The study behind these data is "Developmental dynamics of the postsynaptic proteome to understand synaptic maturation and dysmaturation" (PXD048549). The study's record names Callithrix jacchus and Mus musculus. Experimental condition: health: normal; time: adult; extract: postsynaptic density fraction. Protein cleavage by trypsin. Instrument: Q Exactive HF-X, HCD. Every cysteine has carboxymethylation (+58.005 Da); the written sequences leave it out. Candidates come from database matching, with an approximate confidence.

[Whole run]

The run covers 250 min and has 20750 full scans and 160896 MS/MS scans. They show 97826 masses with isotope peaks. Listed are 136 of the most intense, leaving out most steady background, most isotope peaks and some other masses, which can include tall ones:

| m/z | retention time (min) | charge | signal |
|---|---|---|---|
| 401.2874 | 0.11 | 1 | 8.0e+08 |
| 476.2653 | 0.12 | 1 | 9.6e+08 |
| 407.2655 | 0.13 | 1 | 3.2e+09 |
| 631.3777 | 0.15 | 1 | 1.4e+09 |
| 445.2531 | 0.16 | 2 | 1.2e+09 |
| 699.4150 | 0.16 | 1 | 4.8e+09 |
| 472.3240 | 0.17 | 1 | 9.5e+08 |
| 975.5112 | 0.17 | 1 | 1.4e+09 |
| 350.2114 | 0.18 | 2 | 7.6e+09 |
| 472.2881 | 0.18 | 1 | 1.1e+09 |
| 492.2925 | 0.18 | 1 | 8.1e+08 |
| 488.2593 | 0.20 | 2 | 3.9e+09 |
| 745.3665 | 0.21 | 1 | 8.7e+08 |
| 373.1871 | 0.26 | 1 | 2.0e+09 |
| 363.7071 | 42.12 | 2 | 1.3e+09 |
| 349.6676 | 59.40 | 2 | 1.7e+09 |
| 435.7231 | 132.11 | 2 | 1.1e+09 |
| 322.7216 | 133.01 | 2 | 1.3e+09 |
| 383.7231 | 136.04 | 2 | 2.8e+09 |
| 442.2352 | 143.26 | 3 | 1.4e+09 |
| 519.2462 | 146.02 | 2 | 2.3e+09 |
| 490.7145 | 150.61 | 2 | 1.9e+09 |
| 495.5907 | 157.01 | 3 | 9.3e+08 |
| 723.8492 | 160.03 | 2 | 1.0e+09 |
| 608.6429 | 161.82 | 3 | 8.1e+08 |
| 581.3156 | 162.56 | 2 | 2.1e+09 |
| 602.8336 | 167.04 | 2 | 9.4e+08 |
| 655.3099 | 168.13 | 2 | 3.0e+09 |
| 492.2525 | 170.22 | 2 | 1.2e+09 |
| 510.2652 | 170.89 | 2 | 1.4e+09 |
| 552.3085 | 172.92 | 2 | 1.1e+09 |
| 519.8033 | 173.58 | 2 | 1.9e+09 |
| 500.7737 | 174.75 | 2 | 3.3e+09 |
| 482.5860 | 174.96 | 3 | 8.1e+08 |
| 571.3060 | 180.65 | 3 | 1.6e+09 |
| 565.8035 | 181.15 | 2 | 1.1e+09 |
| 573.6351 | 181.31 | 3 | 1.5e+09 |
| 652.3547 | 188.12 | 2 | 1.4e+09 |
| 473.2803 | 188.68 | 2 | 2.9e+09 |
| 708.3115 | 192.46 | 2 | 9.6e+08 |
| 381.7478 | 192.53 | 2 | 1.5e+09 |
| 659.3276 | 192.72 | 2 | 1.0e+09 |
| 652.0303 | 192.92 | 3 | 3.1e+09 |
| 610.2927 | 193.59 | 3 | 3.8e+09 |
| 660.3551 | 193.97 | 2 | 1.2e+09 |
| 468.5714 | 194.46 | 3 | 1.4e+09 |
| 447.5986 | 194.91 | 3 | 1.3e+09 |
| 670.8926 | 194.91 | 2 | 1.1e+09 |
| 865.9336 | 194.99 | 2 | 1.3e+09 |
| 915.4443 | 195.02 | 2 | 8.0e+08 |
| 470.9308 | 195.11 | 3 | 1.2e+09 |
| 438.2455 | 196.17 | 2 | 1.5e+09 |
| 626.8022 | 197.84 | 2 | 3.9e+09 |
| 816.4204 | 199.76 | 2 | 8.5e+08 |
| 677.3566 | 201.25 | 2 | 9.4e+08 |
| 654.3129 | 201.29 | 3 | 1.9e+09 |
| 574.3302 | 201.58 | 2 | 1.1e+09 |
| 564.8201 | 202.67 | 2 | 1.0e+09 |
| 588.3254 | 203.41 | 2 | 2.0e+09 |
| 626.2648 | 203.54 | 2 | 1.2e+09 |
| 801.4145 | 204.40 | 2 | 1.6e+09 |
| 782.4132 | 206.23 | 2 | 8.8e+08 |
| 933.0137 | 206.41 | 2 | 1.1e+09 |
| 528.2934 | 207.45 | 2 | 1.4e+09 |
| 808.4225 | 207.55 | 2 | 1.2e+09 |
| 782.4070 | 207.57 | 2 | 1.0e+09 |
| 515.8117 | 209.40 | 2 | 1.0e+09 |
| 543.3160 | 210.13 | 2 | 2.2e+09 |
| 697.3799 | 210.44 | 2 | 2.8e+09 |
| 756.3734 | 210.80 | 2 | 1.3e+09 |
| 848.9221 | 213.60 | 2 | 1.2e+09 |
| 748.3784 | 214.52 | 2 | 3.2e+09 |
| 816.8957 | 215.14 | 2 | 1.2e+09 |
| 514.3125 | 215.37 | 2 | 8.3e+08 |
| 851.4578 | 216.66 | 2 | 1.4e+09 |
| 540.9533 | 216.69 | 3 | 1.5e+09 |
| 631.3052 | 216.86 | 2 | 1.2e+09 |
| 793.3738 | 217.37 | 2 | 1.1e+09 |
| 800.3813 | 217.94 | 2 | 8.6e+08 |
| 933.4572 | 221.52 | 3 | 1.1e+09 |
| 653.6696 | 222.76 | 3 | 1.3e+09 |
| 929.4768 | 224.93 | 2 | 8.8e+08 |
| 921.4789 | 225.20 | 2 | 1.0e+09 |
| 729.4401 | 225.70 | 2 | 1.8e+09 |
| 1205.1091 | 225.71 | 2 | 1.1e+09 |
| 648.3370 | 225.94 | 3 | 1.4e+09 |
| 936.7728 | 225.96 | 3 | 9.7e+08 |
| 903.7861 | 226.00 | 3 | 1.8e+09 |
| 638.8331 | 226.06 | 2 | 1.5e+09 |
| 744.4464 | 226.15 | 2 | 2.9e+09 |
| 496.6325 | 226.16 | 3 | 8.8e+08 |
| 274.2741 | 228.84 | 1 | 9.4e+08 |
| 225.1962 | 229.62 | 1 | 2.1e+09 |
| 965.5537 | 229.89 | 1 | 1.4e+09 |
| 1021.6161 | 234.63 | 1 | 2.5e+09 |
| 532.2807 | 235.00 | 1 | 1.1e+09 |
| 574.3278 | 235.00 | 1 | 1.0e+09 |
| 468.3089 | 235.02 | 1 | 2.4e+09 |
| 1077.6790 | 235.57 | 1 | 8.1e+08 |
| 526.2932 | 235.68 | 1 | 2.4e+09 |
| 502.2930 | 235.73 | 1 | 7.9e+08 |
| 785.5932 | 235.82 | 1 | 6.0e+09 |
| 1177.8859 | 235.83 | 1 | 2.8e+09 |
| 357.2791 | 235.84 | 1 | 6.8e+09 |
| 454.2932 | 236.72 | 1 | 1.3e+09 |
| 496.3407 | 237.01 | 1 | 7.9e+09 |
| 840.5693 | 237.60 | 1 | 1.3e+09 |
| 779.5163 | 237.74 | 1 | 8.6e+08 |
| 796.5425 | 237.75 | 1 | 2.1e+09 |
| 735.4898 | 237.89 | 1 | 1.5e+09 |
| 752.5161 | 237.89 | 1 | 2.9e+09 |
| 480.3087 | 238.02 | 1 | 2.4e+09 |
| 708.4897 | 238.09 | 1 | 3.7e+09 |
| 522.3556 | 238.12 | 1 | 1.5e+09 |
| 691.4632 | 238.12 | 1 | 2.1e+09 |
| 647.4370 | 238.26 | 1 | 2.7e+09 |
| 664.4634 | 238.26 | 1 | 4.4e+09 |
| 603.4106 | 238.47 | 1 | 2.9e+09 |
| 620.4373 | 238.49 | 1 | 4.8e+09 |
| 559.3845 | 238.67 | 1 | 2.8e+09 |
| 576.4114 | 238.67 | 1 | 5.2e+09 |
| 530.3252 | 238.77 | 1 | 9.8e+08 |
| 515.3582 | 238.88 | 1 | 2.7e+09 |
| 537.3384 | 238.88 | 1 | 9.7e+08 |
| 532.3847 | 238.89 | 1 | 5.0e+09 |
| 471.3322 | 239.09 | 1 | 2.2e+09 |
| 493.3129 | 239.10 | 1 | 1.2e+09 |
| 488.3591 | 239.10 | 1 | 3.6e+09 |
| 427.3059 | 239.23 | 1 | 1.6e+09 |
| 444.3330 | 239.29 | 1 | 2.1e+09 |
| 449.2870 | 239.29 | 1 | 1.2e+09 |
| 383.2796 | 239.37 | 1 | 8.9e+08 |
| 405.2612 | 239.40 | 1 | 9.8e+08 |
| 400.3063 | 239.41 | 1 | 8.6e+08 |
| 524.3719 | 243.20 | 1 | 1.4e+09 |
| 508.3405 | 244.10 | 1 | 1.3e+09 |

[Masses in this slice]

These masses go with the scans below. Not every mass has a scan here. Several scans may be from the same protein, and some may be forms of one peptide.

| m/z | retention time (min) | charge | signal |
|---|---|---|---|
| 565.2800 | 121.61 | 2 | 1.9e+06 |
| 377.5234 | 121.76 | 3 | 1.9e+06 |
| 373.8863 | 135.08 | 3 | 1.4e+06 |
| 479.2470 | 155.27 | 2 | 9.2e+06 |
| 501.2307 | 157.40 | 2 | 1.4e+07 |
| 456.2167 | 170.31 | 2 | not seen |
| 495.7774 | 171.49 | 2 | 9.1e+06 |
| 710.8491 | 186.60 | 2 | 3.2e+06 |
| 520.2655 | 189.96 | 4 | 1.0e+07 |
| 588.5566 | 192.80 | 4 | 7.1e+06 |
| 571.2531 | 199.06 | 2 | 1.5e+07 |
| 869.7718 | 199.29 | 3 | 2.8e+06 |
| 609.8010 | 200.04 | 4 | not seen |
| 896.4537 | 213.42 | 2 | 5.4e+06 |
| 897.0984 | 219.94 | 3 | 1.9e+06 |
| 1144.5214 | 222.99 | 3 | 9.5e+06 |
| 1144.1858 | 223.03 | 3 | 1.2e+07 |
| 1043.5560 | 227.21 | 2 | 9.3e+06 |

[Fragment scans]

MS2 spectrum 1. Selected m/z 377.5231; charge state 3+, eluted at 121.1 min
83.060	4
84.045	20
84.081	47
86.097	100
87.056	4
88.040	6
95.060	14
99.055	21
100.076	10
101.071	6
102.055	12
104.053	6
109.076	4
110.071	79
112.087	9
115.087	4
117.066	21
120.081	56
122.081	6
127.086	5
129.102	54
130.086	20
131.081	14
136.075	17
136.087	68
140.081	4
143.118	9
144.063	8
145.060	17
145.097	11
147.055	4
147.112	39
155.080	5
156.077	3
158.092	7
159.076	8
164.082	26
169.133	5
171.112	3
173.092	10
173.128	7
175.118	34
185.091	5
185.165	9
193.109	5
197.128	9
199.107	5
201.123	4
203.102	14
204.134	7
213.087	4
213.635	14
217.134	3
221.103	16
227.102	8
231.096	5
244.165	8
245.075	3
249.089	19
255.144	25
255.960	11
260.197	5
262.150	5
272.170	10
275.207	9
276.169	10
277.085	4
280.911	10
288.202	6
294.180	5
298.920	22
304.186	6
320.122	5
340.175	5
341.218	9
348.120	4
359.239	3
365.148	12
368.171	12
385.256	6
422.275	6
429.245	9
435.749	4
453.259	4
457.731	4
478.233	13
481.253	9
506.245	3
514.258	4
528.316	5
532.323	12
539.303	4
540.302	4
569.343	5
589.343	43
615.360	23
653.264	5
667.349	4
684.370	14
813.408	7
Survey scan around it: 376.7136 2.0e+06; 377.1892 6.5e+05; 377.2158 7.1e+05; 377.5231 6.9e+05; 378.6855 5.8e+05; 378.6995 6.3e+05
Putative peptide: GSATEDFFKK isolated at M+1
Conf.: near certain
Also possible: nothing close
Source protein: Epidermal growth factor receptor substrate 15-like 1 (EPS15L1, U3CXN3)
Fragment assignments:
120.081	imm(F)
129.102	y1-18
84.081	imm(K-17)
147.112	y1
117.066	a2
84.045	imm(E-18)
130.086	y1-17
145.060	b2
684.370	y5
102.055	imm(E)
275.207	y2
813.408	y6
422.275	y3
88.040	imm(D)
569.343	y4
457.731	y7^2+
667.349	y5-17

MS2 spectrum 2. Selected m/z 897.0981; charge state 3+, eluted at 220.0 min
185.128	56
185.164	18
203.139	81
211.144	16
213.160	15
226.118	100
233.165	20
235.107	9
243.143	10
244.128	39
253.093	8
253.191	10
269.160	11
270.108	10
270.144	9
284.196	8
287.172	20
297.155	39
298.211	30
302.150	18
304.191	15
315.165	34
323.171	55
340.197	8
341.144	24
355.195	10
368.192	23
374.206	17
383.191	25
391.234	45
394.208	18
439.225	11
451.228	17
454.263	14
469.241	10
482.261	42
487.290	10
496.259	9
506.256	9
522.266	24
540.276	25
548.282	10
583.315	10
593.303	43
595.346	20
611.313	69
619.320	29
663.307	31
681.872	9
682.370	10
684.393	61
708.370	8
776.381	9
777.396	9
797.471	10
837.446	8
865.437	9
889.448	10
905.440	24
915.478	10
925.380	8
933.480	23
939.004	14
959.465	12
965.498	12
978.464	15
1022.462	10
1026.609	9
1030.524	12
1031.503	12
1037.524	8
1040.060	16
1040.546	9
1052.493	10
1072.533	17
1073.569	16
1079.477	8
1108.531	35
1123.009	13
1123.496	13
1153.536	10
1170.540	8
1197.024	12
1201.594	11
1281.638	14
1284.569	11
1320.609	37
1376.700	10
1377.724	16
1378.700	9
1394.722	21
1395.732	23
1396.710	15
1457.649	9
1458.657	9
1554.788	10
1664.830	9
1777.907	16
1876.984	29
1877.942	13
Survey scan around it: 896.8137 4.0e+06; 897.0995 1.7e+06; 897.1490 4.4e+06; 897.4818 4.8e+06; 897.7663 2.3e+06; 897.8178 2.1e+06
Putative peptide: ALLFSNN[+0.9840]TQELHPDPFQTEDPFK
Conf.: likely
Also possible: ALLFSN[+0.9840]NTQELHPDPFQTEDPFK (long shot); ALLFSNNTQ[+0.9840]ELHPDPFQTEDPFK (long shot)
Source protein: Epidermal growth factor receptor substrate 15-like 1 (EPS15L1, U3CXN3)
Fragment assignments for the leading candidate:
185.128	b2
391.234	y3
1320.609	y11
1108.531	y9
298.211	b3
905.440	y15-18^2+
374.206	y3-17
1123.009	y19^2+
1022.462	y17^2+
1458.657	y12 13C
1457.649	y12
506.256	y4
1079.477	y18^2+

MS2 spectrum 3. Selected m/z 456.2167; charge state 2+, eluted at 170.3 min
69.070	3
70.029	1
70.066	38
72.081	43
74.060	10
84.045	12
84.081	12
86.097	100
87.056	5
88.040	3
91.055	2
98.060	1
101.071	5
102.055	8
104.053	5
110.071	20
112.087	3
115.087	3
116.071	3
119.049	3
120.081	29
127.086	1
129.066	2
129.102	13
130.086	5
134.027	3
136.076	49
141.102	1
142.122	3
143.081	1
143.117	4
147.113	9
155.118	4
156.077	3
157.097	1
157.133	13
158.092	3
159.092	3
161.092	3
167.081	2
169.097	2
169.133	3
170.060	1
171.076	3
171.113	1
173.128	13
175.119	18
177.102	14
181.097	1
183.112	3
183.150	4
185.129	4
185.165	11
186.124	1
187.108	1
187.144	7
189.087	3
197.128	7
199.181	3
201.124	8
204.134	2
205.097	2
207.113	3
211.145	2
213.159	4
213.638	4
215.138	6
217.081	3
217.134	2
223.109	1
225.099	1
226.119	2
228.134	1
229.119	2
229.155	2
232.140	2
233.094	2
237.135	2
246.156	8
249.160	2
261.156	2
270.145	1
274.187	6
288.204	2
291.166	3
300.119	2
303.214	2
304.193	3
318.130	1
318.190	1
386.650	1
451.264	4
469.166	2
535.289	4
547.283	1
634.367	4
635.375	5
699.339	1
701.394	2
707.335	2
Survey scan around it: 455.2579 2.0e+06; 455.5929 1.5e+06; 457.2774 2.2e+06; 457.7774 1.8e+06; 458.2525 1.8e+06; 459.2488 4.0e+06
Putative peptide: GFGDPFSGK
Conf.: near certain
Also possible: nothing close
Source protein: Epidermal growth factor receptor substrate 15-like 1 (EPS15L1, U3CXN3)
Fragment assignments:
70.066	imm(P)
120.081	imm(F)
177.102	a2
129.102	y1-18
84.081	imm(K-17)
147.113	y1
130.086	y1-17
535.289	y5
88.040	imm(D)
291.166	y3
205.097	b2
204.134	y2
707.335	y7
186.124	y2-18
187.108	y2-17

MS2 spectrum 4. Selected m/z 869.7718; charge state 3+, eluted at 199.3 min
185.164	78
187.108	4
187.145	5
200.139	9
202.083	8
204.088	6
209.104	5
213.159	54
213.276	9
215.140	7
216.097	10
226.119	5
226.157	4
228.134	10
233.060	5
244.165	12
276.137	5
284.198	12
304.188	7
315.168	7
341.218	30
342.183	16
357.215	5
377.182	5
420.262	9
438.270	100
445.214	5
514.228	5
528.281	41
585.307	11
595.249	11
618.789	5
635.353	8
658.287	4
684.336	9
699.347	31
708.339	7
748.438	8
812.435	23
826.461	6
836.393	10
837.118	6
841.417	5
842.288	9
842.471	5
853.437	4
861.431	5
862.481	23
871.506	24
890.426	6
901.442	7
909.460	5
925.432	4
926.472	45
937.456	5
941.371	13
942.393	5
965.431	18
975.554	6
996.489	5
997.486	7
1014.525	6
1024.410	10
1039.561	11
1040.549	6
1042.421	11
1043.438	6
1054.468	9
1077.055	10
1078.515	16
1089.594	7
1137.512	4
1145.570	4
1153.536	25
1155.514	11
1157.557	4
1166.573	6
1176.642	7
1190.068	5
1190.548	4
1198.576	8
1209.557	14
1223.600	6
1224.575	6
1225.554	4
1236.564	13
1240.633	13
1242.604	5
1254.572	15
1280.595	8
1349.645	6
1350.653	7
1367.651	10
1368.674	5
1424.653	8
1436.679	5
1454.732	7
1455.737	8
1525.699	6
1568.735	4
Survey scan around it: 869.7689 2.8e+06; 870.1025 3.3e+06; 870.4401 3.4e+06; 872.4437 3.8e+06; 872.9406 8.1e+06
Putative peptide: LVACAQSGHEVTLSNLNLNM[+15.9949]PPPK
Conf.: near certain
Also possible: nothing close
Source protein: Epidermal growth factor receptor substrate 15-like 1 (EPS15L1, U3CXN3)
Fragment assignments:
438.270	y4
185.164	a2
213.159	b2
926.472	y8
699.347	y6
341.218	y3
1153.536	b11
812.435	y7
862.481	y8-64
1254.572	b12
1240.633	y11
1236.564	b12-18
244.165	y2
284.198	b3
1039.561	y9
585.307	y5
216.097	internal QS
228.134	internal NL
1367.651	b13
200.139	internal NL-28
420.262	y4-18
1054.468	b10
684.336	b13^2+
202.083	internal SN
635.353	y6-64
748.438	y7-64
315.168	internal LSN
1350.653	b13-17
215.140	internal TL
1176.642	y11-64
1349.645	b13-18
1223.600	y11-17
618.789	b12-18^2+
445.214	b4
187.145	internal TL-28
1436.679	b14-18
841.417	b16^2+
233.060	internal AC
909.460	y8-17
1568.735	b15
925.432	b9
226.157	y2-18

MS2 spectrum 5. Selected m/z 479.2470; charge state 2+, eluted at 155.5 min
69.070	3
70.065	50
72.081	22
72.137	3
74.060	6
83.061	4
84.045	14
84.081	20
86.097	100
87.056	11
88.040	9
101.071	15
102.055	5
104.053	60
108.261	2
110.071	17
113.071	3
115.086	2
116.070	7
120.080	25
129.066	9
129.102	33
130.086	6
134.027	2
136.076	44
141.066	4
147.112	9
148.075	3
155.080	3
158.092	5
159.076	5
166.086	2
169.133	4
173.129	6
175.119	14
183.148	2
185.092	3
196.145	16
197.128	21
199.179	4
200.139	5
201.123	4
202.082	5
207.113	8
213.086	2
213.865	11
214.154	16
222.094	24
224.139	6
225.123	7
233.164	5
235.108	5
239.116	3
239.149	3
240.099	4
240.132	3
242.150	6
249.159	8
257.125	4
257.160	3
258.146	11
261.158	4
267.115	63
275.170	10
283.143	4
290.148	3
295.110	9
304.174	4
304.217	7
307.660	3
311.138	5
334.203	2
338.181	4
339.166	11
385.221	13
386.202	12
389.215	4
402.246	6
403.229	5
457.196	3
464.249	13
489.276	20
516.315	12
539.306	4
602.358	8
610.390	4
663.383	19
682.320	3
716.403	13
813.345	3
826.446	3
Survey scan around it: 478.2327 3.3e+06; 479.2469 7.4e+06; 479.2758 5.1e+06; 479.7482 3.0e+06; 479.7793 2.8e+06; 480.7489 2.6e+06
Putative peptide: MYFIQQK
Conf.: very likely
Also possible: nothing close
Source protein: Epidermal growth factor receptor substrate 15-like 1 (EPS15L1, U3CXN3)
Fragment assignments:
86.097	imm(L/I)
267.115	a2
104.053	imm(M)
136.076	imm(Y)
129.102	y1-18
120.080	imm(F)
84.081	imm(K-17)
663.383	y5
101.071	imm(Q)
84.045	imm(Q-17)
385.221	y3-18
516.315	y4
386.202	y3-17
258.146	y2-17
275.170	y2
295.110	b2
147.112	y1
130.086	y1-17
403.229	y3
389.215	internal FIQ
826.446	y6
257.160	y2-18

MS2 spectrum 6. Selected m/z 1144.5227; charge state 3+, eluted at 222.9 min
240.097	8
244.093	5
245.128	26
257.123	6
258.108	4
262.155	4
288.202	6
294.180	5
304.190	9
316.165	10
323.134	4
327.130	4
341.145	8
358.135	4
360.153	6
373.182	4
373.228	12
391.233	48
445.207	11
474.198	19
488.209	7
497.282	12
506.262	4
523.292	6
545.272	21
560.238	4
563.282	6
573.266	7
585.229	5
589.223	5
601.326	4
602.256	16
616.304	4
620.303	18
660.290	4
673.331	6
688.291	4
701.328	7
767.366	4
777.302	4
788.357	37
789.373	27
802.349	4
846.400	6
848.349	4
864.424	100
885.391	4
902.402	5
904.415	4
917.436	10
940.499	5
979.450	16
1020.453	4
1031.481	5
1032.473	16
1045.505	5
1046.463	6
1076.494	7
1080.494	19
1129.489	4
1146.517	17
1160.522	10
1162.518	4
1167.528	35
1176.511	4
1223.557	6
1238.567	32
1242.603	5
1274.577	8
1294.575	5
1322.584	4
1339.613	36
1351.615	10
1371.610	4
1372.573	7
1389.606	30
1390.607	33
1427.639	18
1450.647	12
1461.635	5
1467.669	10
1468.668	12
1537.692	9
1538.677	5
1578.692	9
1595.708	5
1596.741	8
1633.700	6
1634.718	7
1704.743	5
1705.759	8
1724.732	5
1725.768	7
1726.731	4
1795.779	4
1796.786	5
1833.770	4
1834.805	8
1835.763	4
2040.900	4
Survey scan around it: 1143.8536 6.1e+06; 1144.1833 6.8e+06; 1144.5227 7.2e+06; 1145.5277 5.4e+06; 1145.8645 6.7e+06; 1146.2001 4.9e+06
Putative peptide: GADPFKGDPFQNDPFAEQQTASTDPFGGDPFK isolated at M+3
Conf.: very likely
Also possible: nothing close
Source protein: Epidermal growth factor receptor substrate 15-like 1 (EPS15L1, U3CXN3)
Fragment assignments:
864.424	y8
391.233	y3
788.357	b8
1339.613	y13
1167.528	y11
1390.607	b13 13C
1238.567	y12
1389.606	b13
789.373	y15-18^2+
245.128	internal PF
545.272	y5-18
474.198	internal NDPF
1080.494	y10
620.303	y6
602.256	internal PFQND
979.450	y9
1032.473	b10
1468.668	y14 13C
1450.647	y14-17
445.207	internal PFAE
316.165	internal PFA
1160.522	b11
1467.669	y14
1578.692	y15-17
1705.759	b16 13C
240.097	internal EQ-18
1274.577	b12
341.145	b4
488.209	b5
701.328	internal PFAEQQ
1372.573	b13-17
573.266	internal PFAEQ
257.123	internal QQ
846.400	y8-18
360.153	internal DPF
563.282	y5
673.331	b7
1595.708	y15
294.180	y2
1704.743	b16
244.093	b3
767.366	y7
506.262	y4
1322.584	y13-17
358.135	internal QND
323.134	b4-18
1020.453	y19^2+
1371.610	b13-18
327.130	internal NDP
616.304	b6
258.108	internal EQ

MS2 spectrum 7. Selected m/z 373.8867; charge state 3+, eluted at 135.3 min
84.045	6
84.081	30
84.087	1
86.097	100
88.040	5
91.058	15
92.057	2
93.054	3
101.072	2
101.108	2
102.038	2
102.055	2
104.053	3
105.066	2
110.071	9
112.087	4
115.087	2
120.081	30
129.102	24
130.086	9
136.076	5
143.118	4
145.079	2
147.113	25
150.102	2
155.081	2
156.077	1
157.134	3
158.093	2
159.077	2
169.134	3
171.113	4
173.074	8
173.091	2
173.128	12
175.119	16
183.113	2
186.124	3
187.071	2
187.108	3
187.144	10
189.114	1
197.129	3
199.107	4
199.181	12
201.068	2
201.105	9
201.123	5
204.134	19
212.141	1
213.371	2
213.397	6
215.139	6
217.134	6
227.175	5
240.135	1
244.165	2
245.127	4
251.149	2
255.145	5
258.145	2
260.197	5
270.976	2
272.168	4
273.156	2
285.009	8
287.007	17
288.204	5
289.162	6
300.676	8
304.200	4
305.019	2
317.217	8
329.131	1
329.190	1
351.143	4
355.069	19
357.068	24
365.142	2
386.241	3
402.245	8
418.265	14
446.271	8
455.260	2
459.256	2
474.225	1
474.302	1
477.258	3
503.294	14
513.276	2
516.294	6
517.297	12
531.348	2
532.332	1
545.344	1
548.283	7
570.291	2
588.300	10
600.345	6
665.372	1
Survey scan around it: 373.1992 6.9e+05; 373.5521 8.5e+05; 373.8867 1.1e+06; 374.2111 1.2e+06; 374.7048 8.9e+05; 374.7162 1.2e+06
Putative peptide: KSGLSDITLGK isolated at M+1
Conf.: near certain
Also possible: nothing close
Source protein: Epidermal growth factor receptor substrate 15-like 1 (EPS15L1, U3CXN3)
Fragment assignments:
86.097	imm(L/I)
84.081	imm(K-17)
147.113	y1
129.102	y1-18
204.134	y2
418.265	y4
588.300	b6
130.086	y1-17
317.217	y3
88.040	imm(D)
201.123	y4-17^2+
255.145	b3-18
199.107	b2-17
186.124	y2-18
187.108	y2-17
386.241	b4
101.108	a1
531.348	y5
258.145	internal SGL
570.291	b6-18
273.156	b3
455.260	b5-18
240.135	internal SGL-18

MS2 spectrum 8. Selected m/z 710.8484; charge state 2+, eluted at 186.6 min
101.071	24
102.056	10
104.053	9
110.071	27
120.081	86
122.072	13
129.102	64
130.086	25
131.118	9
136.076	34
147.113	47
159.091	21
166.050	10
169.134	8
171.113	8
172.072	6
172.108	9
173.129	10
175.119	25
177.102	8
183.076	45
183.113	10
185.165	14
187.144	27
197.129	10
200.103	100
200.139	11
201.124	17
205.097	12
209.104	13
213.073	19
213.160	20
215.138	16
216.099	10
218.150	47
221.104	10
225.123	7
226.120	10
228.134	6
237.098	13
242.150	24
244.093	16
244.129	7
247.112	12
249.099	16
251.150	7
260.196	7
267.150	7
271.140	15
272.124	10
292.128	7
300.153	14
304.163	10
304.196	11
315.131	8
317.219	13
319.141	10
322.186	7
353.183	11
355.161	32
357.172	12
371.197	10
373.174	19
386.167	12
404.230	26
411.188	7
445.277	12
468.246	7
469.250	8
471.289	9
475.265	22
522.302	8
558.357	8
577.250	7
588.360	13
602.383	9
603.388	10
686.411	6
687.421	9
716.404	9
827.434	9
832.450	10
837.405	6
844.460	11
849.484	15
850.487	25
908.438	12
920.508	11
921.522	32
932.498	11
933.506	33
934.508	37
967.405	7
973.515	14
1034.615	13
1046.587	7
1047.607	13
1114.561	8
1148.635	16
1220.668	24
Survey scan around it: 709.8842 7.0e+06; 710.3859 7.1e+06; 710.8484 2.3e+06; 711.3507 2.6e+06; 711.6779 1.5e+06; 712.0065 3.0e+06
Putative peptide: FGNEEQQLAWAK
Conf.: near certain
Also possible: nothing close
Source protein: Epidermal growth factor receptor substrate 15-like 1 (EPS15L1, U3CXN3)
Fragment assignments:
120.081	imm(F)
129.102	y1-18
147.113	y1
218.150	y2
404.230	y3
130.086	y1-17
101.071	imm(Q)
475.265	y4
159.091	imm(W)
201.124	y2-17
973.515	y8
588.360	y5
205.097	b2
844.460	y7
200.139	y2-18
102.056	imm(E)
319.141	b3
827.434	y7-17
716.404	y6
177.102	a2
Probable co-eluting peptide: AQADLAYQLQVAK [z=2] - b2 200.103, b3 271.140, y3 317.219, b4 386.167, y4 445.277, y5 558.357, y7 849.484, y10 1148.635

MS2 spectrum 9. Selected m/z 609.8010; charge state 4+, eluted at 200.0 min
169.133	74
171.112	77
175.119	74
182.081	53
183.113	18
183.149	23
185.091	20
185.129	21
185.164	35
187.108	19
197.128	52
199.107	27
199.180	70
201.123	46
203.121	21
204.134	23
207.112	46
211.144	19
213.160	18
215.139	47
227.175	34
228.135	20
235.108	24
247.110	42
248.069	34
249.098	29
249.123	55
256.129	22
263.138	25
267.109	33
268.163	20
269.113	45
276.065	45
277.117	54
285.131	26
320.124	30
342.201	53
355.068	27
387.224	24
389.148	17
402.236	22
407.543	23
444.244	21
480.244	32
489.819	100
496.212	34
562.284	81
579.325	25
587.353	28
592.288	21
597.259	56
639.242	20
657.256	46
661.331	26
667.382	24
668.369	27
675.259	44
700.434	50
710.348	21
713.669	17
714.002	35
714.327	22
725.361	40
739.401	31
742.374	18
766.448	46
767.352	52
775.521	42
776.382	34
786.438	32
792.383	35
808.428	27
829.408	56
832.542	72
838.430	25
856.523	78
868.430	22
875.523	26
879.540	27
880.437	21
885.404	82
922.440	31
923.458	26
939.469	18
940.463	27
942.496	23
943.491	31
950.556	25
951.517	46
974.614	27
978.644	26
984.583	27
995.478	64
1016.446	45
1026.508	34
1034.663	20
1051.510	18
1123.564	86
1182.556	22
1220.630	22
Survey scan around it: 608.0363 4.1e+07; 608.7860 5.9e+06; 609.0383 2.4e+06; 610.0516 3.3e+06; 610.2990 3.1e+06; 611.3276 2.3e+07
Putative peptide: FHDTSSPLMVTPPSAEAHWAVR
Conf.: near certain
Also possible: nothing close
Source protein: Epidermal growth factor receptor substrate 15-like 1 (EPS15L1, U3CXN3)
Fragment assignments:
1123.564	y10
885.404	b8
562.284	y10^2+
175.119	y1
657.256	b6-18
1016.446	b9
776.382	y14^2+
1026.508	y9
922.440	y8-17
739.401	y6
668.369	y5
285.131	b2
661.331	y12^2+
407.543	y11^3+
868.430	y7
1220.630	y11
939.469	y8

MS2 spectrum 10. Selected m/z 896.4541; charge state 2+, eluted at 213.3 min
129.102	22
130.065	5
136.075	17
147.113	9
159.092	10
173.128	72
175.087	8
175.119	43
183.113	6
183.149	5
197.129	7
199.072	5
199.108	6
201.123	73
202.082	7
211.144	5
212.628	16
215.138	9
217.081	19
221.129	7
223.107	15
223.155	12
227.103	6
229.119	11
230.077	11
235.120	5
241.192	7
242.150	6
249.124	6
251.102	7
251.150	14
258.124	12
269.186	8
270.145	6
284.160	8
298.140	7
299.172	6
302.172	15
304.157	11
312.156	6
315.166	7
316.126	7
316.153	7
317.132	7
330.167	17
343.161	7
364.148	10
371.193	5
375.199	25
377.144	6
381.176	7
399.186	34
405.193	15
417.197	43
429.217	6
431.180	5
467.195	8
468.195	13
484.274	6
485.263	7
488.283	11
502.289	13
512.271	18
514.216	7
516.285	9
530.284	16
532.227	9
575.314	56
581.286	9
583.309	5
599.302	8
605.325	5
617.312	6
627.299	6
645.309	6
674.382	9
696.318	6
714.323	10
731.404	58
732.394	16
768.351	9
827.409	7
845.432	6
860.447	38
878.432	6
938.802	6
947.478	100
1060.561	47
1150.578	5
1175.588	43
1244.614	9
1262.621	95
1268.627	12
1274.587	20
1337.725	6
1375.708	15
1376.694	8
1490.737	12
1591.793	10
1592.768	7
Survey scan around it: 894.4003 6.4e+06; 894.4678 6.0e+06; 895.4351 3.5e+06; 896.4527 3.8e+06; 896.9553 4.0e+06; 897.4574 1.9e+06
Putative peptide: SLTDLSDLSEGVSLAER
Conf.: near certain
Also possible: nothing close
Source protein: Epidermal growth factor receptor substrate 15-like 1 (EPS15L1, U3CXN3)
Fragment assignments:
947.478	y9
1262.621	y12
201.123	b2
173.128	a2
731.404	y7
575.314	y5
1060.561	y10
175.119	y1
1175.588	y11
417.197	b4
860.447	y8
399.186	b4-18
375.199	y3
217.081	internal TD
512.271	b5-18
330.167	internal LTD
530.284	b5
302.172	b3
1375.708	y13
502.289	a5
1490.737	y14
488.283	y4
229.119	internal DL
1591.793	y15
714.323	b7-18
1244.614	y12-18
215.138	internal LT
674.382	y6
284.160	b3-18
599.302	b6-18
298.140	internal DLS-18
316.153	internal DLS
827.409	b8-18
197.129	internal LT-18
183.113	b2-18
312.156	internal LTD-18
617.312	b6
845.432	b8
431.180	internal DLSD
199.072	internal TD-18

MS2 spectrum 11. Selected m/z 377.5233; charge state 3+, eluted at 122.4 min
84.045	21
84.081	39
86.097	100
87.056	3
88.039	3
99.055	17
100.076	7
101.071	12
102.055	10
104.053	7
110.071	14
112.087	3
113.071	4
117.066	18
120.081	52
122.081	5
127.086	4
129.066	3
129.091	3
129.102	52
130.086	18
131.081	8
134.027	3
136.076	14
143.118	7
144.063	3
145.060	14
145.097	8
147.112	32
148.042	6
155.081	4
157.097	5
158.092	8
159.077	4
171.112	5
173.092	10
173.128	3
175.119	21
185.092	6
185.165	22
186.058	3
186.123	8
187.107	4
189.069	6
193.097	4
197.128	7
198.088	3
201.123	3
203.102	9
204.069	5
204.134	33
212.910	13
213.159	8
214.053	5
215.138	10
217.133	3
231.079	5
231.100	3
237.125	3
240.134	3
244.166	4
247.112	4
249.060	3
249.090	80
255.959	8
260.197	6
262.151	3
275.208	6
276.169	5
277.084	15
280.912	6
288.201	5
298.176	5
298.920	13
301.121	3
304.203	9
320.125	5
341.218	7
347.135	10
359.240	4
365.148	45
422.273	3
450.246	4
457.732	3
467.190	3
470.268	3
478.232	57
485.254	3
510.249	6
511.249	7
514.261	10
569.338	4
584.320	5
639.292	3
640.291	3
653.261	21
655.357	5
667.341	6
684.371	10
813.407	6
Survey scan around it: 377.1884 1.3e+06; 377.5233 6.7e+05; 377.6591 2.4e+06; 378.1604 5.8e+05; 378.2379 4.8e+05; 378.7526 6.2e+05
Putative peptide: GSATEDFFKK isolated at M+1
Conf.: near certain
Also possible: nothing close
Source protein: Epidermal growth factor receptor substrate 15-like 1 (EPS15L1, U3CXN3)
Fragment assignments:
129.102	y1-18
120.081	imm(F)
84.081	imm(K-17)
147.112	y1
84.045	imm(E-18)
130.086	y1-17
117.066	a2
145.060	b2
684.371	y5
102.055	imm(E)
813.407	y6
667.341	y5-17
275.208	y2
569.338	y4
422.273	y3
88.039	imm(D)
198.088	b3-18
457.732	y7^2+

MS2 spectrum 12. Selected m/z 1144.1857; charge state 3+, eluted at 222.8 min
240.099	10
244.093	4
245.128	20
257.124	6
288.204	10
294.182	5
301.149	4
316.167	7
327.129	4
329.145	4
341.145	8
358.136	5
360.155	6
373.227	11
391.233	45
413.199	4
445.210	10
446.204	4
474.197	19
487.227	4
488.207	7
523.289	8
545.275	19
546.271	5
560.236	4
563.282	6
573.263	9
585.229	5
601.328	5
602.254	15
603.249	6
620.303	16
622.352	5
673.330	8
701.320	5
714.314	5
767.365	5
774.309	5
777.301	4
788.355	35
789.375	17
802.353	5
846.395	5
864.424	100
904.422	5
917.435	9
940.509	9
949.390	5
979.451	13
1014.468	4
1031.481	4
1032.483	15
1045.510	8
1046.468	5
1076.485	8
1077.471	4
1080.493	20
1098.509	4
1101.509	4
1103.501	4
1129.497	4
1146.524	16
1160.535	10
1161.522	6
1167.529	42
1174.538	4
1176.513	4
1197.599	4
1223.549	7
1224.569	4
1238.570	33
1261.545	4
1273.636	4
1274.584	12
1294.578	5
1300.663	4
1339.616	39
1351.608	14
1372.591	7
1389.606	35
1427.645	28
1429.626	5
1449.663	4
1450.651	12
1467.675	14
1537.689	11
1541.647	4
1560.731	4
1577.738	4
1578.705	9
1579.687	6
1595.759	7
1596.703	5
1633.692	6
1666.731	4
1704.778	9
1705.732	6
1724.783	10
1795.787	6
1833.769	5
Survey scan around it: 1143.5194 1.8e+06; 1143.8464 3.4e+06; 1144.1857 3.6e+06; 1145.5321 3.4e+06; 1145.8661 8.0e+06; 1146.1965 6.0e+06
Putative peptide: GADPFKGDPFQNDPFAEQQTASTDPFGGDPFK isolated at M+2
Conf.: near certain
Also possible: nothing close
Source protein: Epidermal growth factor receptor substrate 15-like 1 (EPS15L1, U3CXN3)
Fragment assignments:
864.424	y8
391.233	y3
1167.529	y11
1339.616	y13
1389.606	b13
788.355	b8
1238.570	y12
1080.493	y10
245.128	internal PF
545.275	y5-18
474.197	internal NDPF
620.303	y6
602.254	internal PFQND
1032.483	b10
1467.675	y14
979.451	y9
1274.584	b12
1450.651	y14-17
1160.535	b11
445.210	internal PFAE
1724.783	y16
1578.705	y15-17
573.263	internal PFAEQ
1704.778	b16
341.145	b4
673.330	b7
488.207	b5
316.167	internal PFA
1372.591	b13-17
257.124	internal QQ
360.155	internal DPF
563.282	y5
358.136	internal QND
767.365	y7
294.182	y2
244.093	b3
1449.663	y14-18
301.149	internal KGD
329.145	internal AEQ
327.129	internal NDP
1577.738	y15-18
1014.468	b10-18
487.227	internal PFQN

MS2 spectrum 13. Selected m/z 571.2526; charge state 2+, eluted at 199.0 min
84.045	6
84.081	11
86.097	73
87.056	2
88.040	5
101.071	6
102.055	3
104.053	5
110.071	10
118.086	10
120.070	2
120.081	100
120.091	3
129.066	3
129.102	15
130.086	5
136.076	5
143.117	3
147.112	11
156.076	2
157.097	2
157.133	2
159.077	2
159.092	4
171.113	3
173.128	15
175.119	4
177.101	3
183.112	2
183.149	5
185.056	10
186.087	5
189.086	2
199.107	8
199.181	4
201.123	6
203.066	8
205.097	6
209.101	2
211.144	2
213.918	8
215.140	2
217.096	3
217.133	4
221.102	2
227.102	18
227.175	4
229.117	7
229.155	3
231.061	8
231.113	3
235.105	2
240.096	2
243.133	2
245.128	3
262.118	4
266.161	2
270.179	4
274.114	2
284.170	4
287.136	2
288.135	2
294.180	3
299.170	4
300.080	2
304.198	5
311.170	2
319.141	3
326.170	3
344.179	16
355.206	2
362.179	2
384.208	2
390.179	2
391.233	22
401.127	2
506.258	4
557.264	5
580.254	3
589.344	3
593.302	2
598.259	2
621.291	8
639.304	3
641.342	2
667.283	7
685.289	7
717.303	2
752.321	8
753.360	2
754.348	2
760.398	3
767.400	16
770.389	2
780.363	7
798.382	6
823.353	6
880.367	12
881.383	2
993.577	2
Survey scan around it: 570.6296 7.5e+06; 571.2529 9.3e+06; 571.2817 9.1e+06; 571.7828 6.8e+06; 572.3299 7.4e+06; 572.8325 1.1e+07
Putative peptide: GGFGAMDDPFK
Conf.: near certain
Also possible: nothing close
Source protein: Epidermal growth factor receptor substrate 15-like 1 (EPS15L1, U3CXN3)
Fragment assignments:
120.081	imm(F)
391.233	y3
129.102	y1-18
84.081	imm(K-17)
147.112	y1
752.321	y6
621.291	y5
823.353	y7
104.053	imm(M)
130.086	y1-17
88.040	imm(D)
262.118	b3
506.258	y4
294.180	y2
319.141	b4
362.179	a5
390.179	b5
87.056	a2

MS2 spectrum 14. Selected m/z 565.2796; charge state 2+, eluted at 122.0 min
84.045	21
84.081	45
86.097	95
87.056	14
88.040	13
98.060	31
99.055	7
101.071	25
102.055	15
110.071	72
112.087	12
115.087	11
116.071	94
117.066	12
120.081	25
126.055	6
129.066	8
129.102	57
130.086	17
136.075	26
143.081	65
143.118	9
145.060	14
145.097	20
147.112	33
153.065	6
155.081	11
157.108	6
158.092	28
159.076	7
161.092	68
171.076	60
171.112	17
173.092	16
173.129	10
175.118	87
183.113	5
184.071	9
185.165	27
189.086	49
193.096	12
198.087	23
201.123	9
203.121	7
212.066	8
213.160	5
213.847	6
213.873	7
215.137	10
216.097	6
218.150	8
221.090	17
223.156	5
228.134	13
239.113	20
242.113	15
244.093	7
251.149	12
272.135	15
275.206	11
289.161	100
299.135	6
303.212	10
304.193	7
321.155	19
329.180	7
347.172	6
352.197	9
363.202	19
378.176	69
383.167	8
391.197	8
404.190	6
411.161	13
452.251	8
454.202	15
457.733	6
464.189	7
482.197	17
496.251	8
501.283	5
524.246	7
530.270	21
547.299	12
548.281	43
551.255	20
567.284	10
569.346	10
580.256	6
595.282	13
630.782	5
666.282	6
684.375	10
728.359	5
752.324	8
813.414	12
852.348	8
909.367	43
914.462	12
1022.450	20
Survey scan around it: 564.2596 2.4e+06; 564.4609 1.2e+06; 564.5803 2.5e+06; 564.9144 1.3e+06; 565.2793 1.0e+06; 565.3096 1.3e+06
Putative peptide: GSATEDFFKK
Conf.: very likely
Also possible: nothing close
Source protein: Epidermal growth factor receptor substrate 15-like 1 (EPS15L1, U3CXN3)
Fragment assignments:
129.102	y1-18
84.081	imm(K-17)
147.112	y1
120.081	imm(F)
198.087	b3-18
84.045	imm(E-18)
130.086	y1-17
102.055	imm(E)
145.060	b2
88.040	imm(D)
117.066	a2
813.414	y6
914.462	y7
275.206	y2
684.375	y5
569.346	y4
216.097	b3
457.733	y7^2+
299.135	b4-18

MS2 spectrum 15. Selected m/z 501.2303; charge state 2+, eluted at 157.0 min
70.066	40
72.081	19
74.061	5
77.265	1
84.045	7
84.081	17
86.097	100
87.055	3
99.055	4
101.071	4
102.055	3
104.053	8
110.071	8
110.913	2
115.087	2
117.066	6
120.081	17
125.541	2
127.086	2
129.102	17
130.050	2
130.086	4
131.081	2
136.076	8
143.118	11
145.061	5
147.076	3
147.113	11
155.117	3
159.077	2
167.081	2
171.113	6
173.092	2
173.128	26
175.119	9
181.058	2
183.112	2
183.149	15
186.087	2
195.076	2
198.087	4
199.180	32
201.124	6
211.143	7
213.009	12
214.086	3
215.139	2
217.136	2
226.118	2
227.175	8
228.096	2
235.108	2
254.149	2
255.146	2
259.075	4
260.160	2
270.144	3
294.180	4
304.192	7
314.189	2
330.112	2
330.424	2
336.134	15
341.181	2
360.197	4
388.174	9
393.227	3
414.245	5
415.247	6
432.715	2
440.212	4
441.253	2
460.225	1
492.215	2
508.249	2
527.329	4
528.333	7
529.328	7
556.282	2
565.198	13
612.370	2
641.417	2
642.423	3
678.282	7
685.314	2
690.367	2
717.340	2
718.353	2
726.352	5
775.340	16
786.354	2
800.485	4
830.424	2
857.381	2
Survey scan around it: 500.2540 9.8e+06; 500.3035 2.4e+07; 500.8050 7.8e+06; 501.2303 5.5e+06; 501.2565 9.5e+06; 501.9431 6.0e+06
Relative to scan 14, this peptide measures about 128.10 Da lighter. The peaks in common include that scan's b2 and y1. Moved by the same mass: that scan's y4 to 441.253 (y3 here), y5 to 556.282 (y4 here), y6 to 685.314 (y5 here), y7 to 786.354 (y6 here).
Putative peptide: GSATEDFFK
Conf.: very likely
Also possible: nothing close
Source protein: Epidermal growth factor receptor substrate 15-like 1 (EPS15L1, U3CXN3)
Fragment assignments:
129.102	y1-18
120.081	imm(F)
84.081	imm(K-17)
147.113	y1
84.045	imm(E-18)
117.066	a2
145.061	b2
74.061	imm(T)
130.086	y1-17
198.087	b3-18
294.180	y2
102.055	imm(E)
786.354	y6
556.282	y4
685.314	y5
441.253	y3

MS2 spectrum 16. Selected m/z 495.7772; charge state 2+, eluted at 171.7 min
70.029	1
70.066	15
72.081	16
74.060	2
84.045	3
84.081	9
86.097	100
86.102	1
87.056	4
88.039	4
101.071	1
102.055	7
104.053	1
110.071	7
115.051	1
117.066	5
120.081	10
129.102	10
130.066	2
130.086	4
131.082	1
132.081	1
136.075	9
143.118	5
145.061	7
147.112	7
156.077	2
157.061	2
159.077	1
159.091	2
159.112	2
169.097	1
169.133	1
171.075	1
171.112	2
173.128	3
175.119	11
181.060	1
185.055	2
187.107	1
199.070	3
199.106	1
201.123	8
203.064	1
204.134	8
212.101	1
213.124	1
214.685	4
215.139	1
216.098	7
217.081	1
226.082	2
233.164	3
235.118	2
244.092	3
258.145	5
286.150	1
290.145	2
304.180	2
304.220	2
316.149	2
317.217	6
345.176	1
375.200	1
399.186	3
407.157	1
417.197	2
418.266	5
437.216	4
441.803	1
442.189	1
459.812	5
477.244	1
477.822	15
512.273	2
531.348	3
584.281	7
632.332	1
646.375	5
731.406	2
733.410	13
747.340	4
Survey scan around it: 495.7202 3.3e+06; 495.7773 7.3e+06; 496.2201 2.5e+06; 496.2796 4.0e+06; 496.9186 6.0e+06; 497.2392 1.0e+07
Putative peptide: SGLSDITLGK
Conf.: near certain
Also possible: nothing close
Source protein: Epidermal growth factor receptor substrate 15-like 1 (EPS15L1, U3CXN3)
Fragment assignments:
86.097	imm(L/I)
733.410	y7
129.102	y1-18
84.081	imm(K-17)
204.134	y2
201.123	internal LS
147.112	y1
145.061	b2
317.217	y3
418.266	y4
258.145	b3
117.066	a2
143.118	internal GL-28
646.375	y6
88.039	imm(D)
130.086	y1-17
531.348	y5
173.128	internal LS-28
185.055	internal SD-18
417.197	internal SDIT
316.149	internal LSD
74.060	imm(T)
171.112	internal GL
203.064	internal SD
345.176	b4
187.107	y2-17
442.189	b5-18
215.139	internal IT
Probable co-eluting peptide: NEYFFDR [z=2] - y1 175.119, b2 244.092, y2 290.145, b3 407.157, y3 437.216, y4 584.281, y5 747.340

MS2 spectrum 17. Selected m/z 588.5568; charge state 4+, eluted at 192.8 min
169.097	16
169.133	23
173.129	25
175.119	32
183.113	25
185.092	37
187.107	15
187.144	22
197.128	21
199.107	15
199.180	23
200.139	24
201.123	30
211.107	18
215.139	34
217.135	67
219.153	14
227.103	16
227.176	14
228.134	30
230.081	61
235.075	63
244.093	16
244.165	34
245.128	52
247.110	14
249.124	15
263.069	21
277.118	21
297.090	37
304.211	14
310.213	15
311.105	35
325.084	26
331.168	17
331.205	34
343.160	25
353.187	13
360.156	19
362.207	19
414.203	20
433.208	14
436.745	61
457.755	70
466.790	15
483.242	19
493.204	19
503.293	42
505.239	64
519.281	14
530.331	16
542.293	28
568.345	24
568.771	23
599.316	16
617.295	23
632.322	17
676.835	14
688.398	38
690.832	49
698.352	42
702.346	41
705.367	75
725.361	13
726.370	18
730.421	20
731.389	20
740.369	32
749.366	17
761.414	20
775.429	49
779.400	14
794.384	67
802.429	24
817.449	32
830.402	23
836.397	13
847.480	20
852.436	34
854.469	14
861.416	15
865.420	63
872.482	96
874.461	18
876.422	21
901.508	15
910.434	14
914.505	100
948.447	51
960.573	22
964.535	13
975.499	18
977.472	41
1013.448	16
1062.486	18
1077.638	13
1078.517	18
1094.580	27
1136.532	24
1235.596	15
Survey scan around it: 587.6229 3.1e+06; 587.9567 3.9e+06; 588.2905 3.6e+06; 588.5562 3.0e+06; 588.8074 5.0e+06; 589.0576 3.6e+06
Putative peptide: KGFGDPFSGKDPFVPSSAAKPSK
Conf.: very likely
Also possible: nothing close
Source protein: Epidermal growth factor receptor substrate 15-like 1 (EPS15L1, U3CXN3)
Fragment assignments:
872.482	y9
505.239	b5
436.745	y9^2+
690.832	b13^2+
775.429	y8
688.398	y7
740.369	b14^2+
1136.532	b11
617.295	b12^2+
568.771	b11^2+
749.366	b7
169.097	b2-17
530.331	y5
854.469	y9-18
836.397	b8

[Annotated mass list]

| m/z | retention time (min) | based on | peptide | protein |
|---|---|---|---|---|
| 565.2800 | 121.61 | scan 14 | GSATEDFFKK | EPS15L1 |
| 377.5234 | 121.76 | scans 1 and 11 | GSATEDFFKK isolated at M+1 | EPS15L1 |
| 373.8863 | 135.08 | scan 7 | KSGLSDITLGK isolated at M+1 | EPS15L1 |
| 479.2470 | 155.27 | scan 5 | MYFIQQK | EPS15L1 |
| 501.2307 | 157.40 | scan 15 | GSATEDFFK | EPS15L1 |
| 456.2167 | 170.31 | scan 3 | GFGDPFSGK | EPS15L1 |
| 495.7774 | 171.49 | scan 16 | SGLSDITLGK | EPS15L1 |
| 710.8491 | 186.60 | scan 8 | FGNEEQQLAWAK | EPS15L1 |
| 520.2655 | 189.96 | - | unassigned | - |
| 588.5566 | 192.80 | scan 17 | KGFGDPFSGKDPFVPSSAAKPSK | EPS15L1 |
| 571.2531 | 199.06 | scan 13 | GGFGAMDDPFK | EPS15L1 |
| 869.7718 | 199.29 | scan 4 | LVACAQSGHEVTLSNLNLNM[+15.9949]PPPK | EPS15L1 |
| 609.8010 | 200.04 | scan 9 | FHDTSSPLMVTPPSAEAHWAVR | EPS15L1 |
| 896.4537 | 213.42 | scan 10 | SLTDLSDLSEGVSLAER | EPS15L1 |
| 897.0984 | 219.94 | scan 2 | ALLFSNN[+0.9840]TQELHPDPFQTEDPFK (site uncertain) | EPS15L1 |
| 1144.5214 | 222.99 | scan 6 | GADPFKGDPFQNDPFAEQQTASTDPFGGDPFK isolated at M+3 | EPS15L1 |
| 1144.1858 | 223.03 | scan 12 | GADPFKGDPFQNDPFAEQQTASTDPFGGDPFK isolated at M+2 | EPS15L1 |
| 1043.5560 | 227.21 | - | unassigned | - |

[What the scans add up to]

- Scans 1, 2, 3, 4, 5, 6, 7, 8, 9, 10, 11, 12, 13, 14, 15, 16 and 17: 14 peptides of Epidermal growth factor receptor substrate 15-like 1 (EPS15L1, U3CXN3). These scans cover residues 45-55, 79-124, 337-343, 575-602, 605-627, 633-664, 671-680, 829-851 and 863-874 of its 910 residues.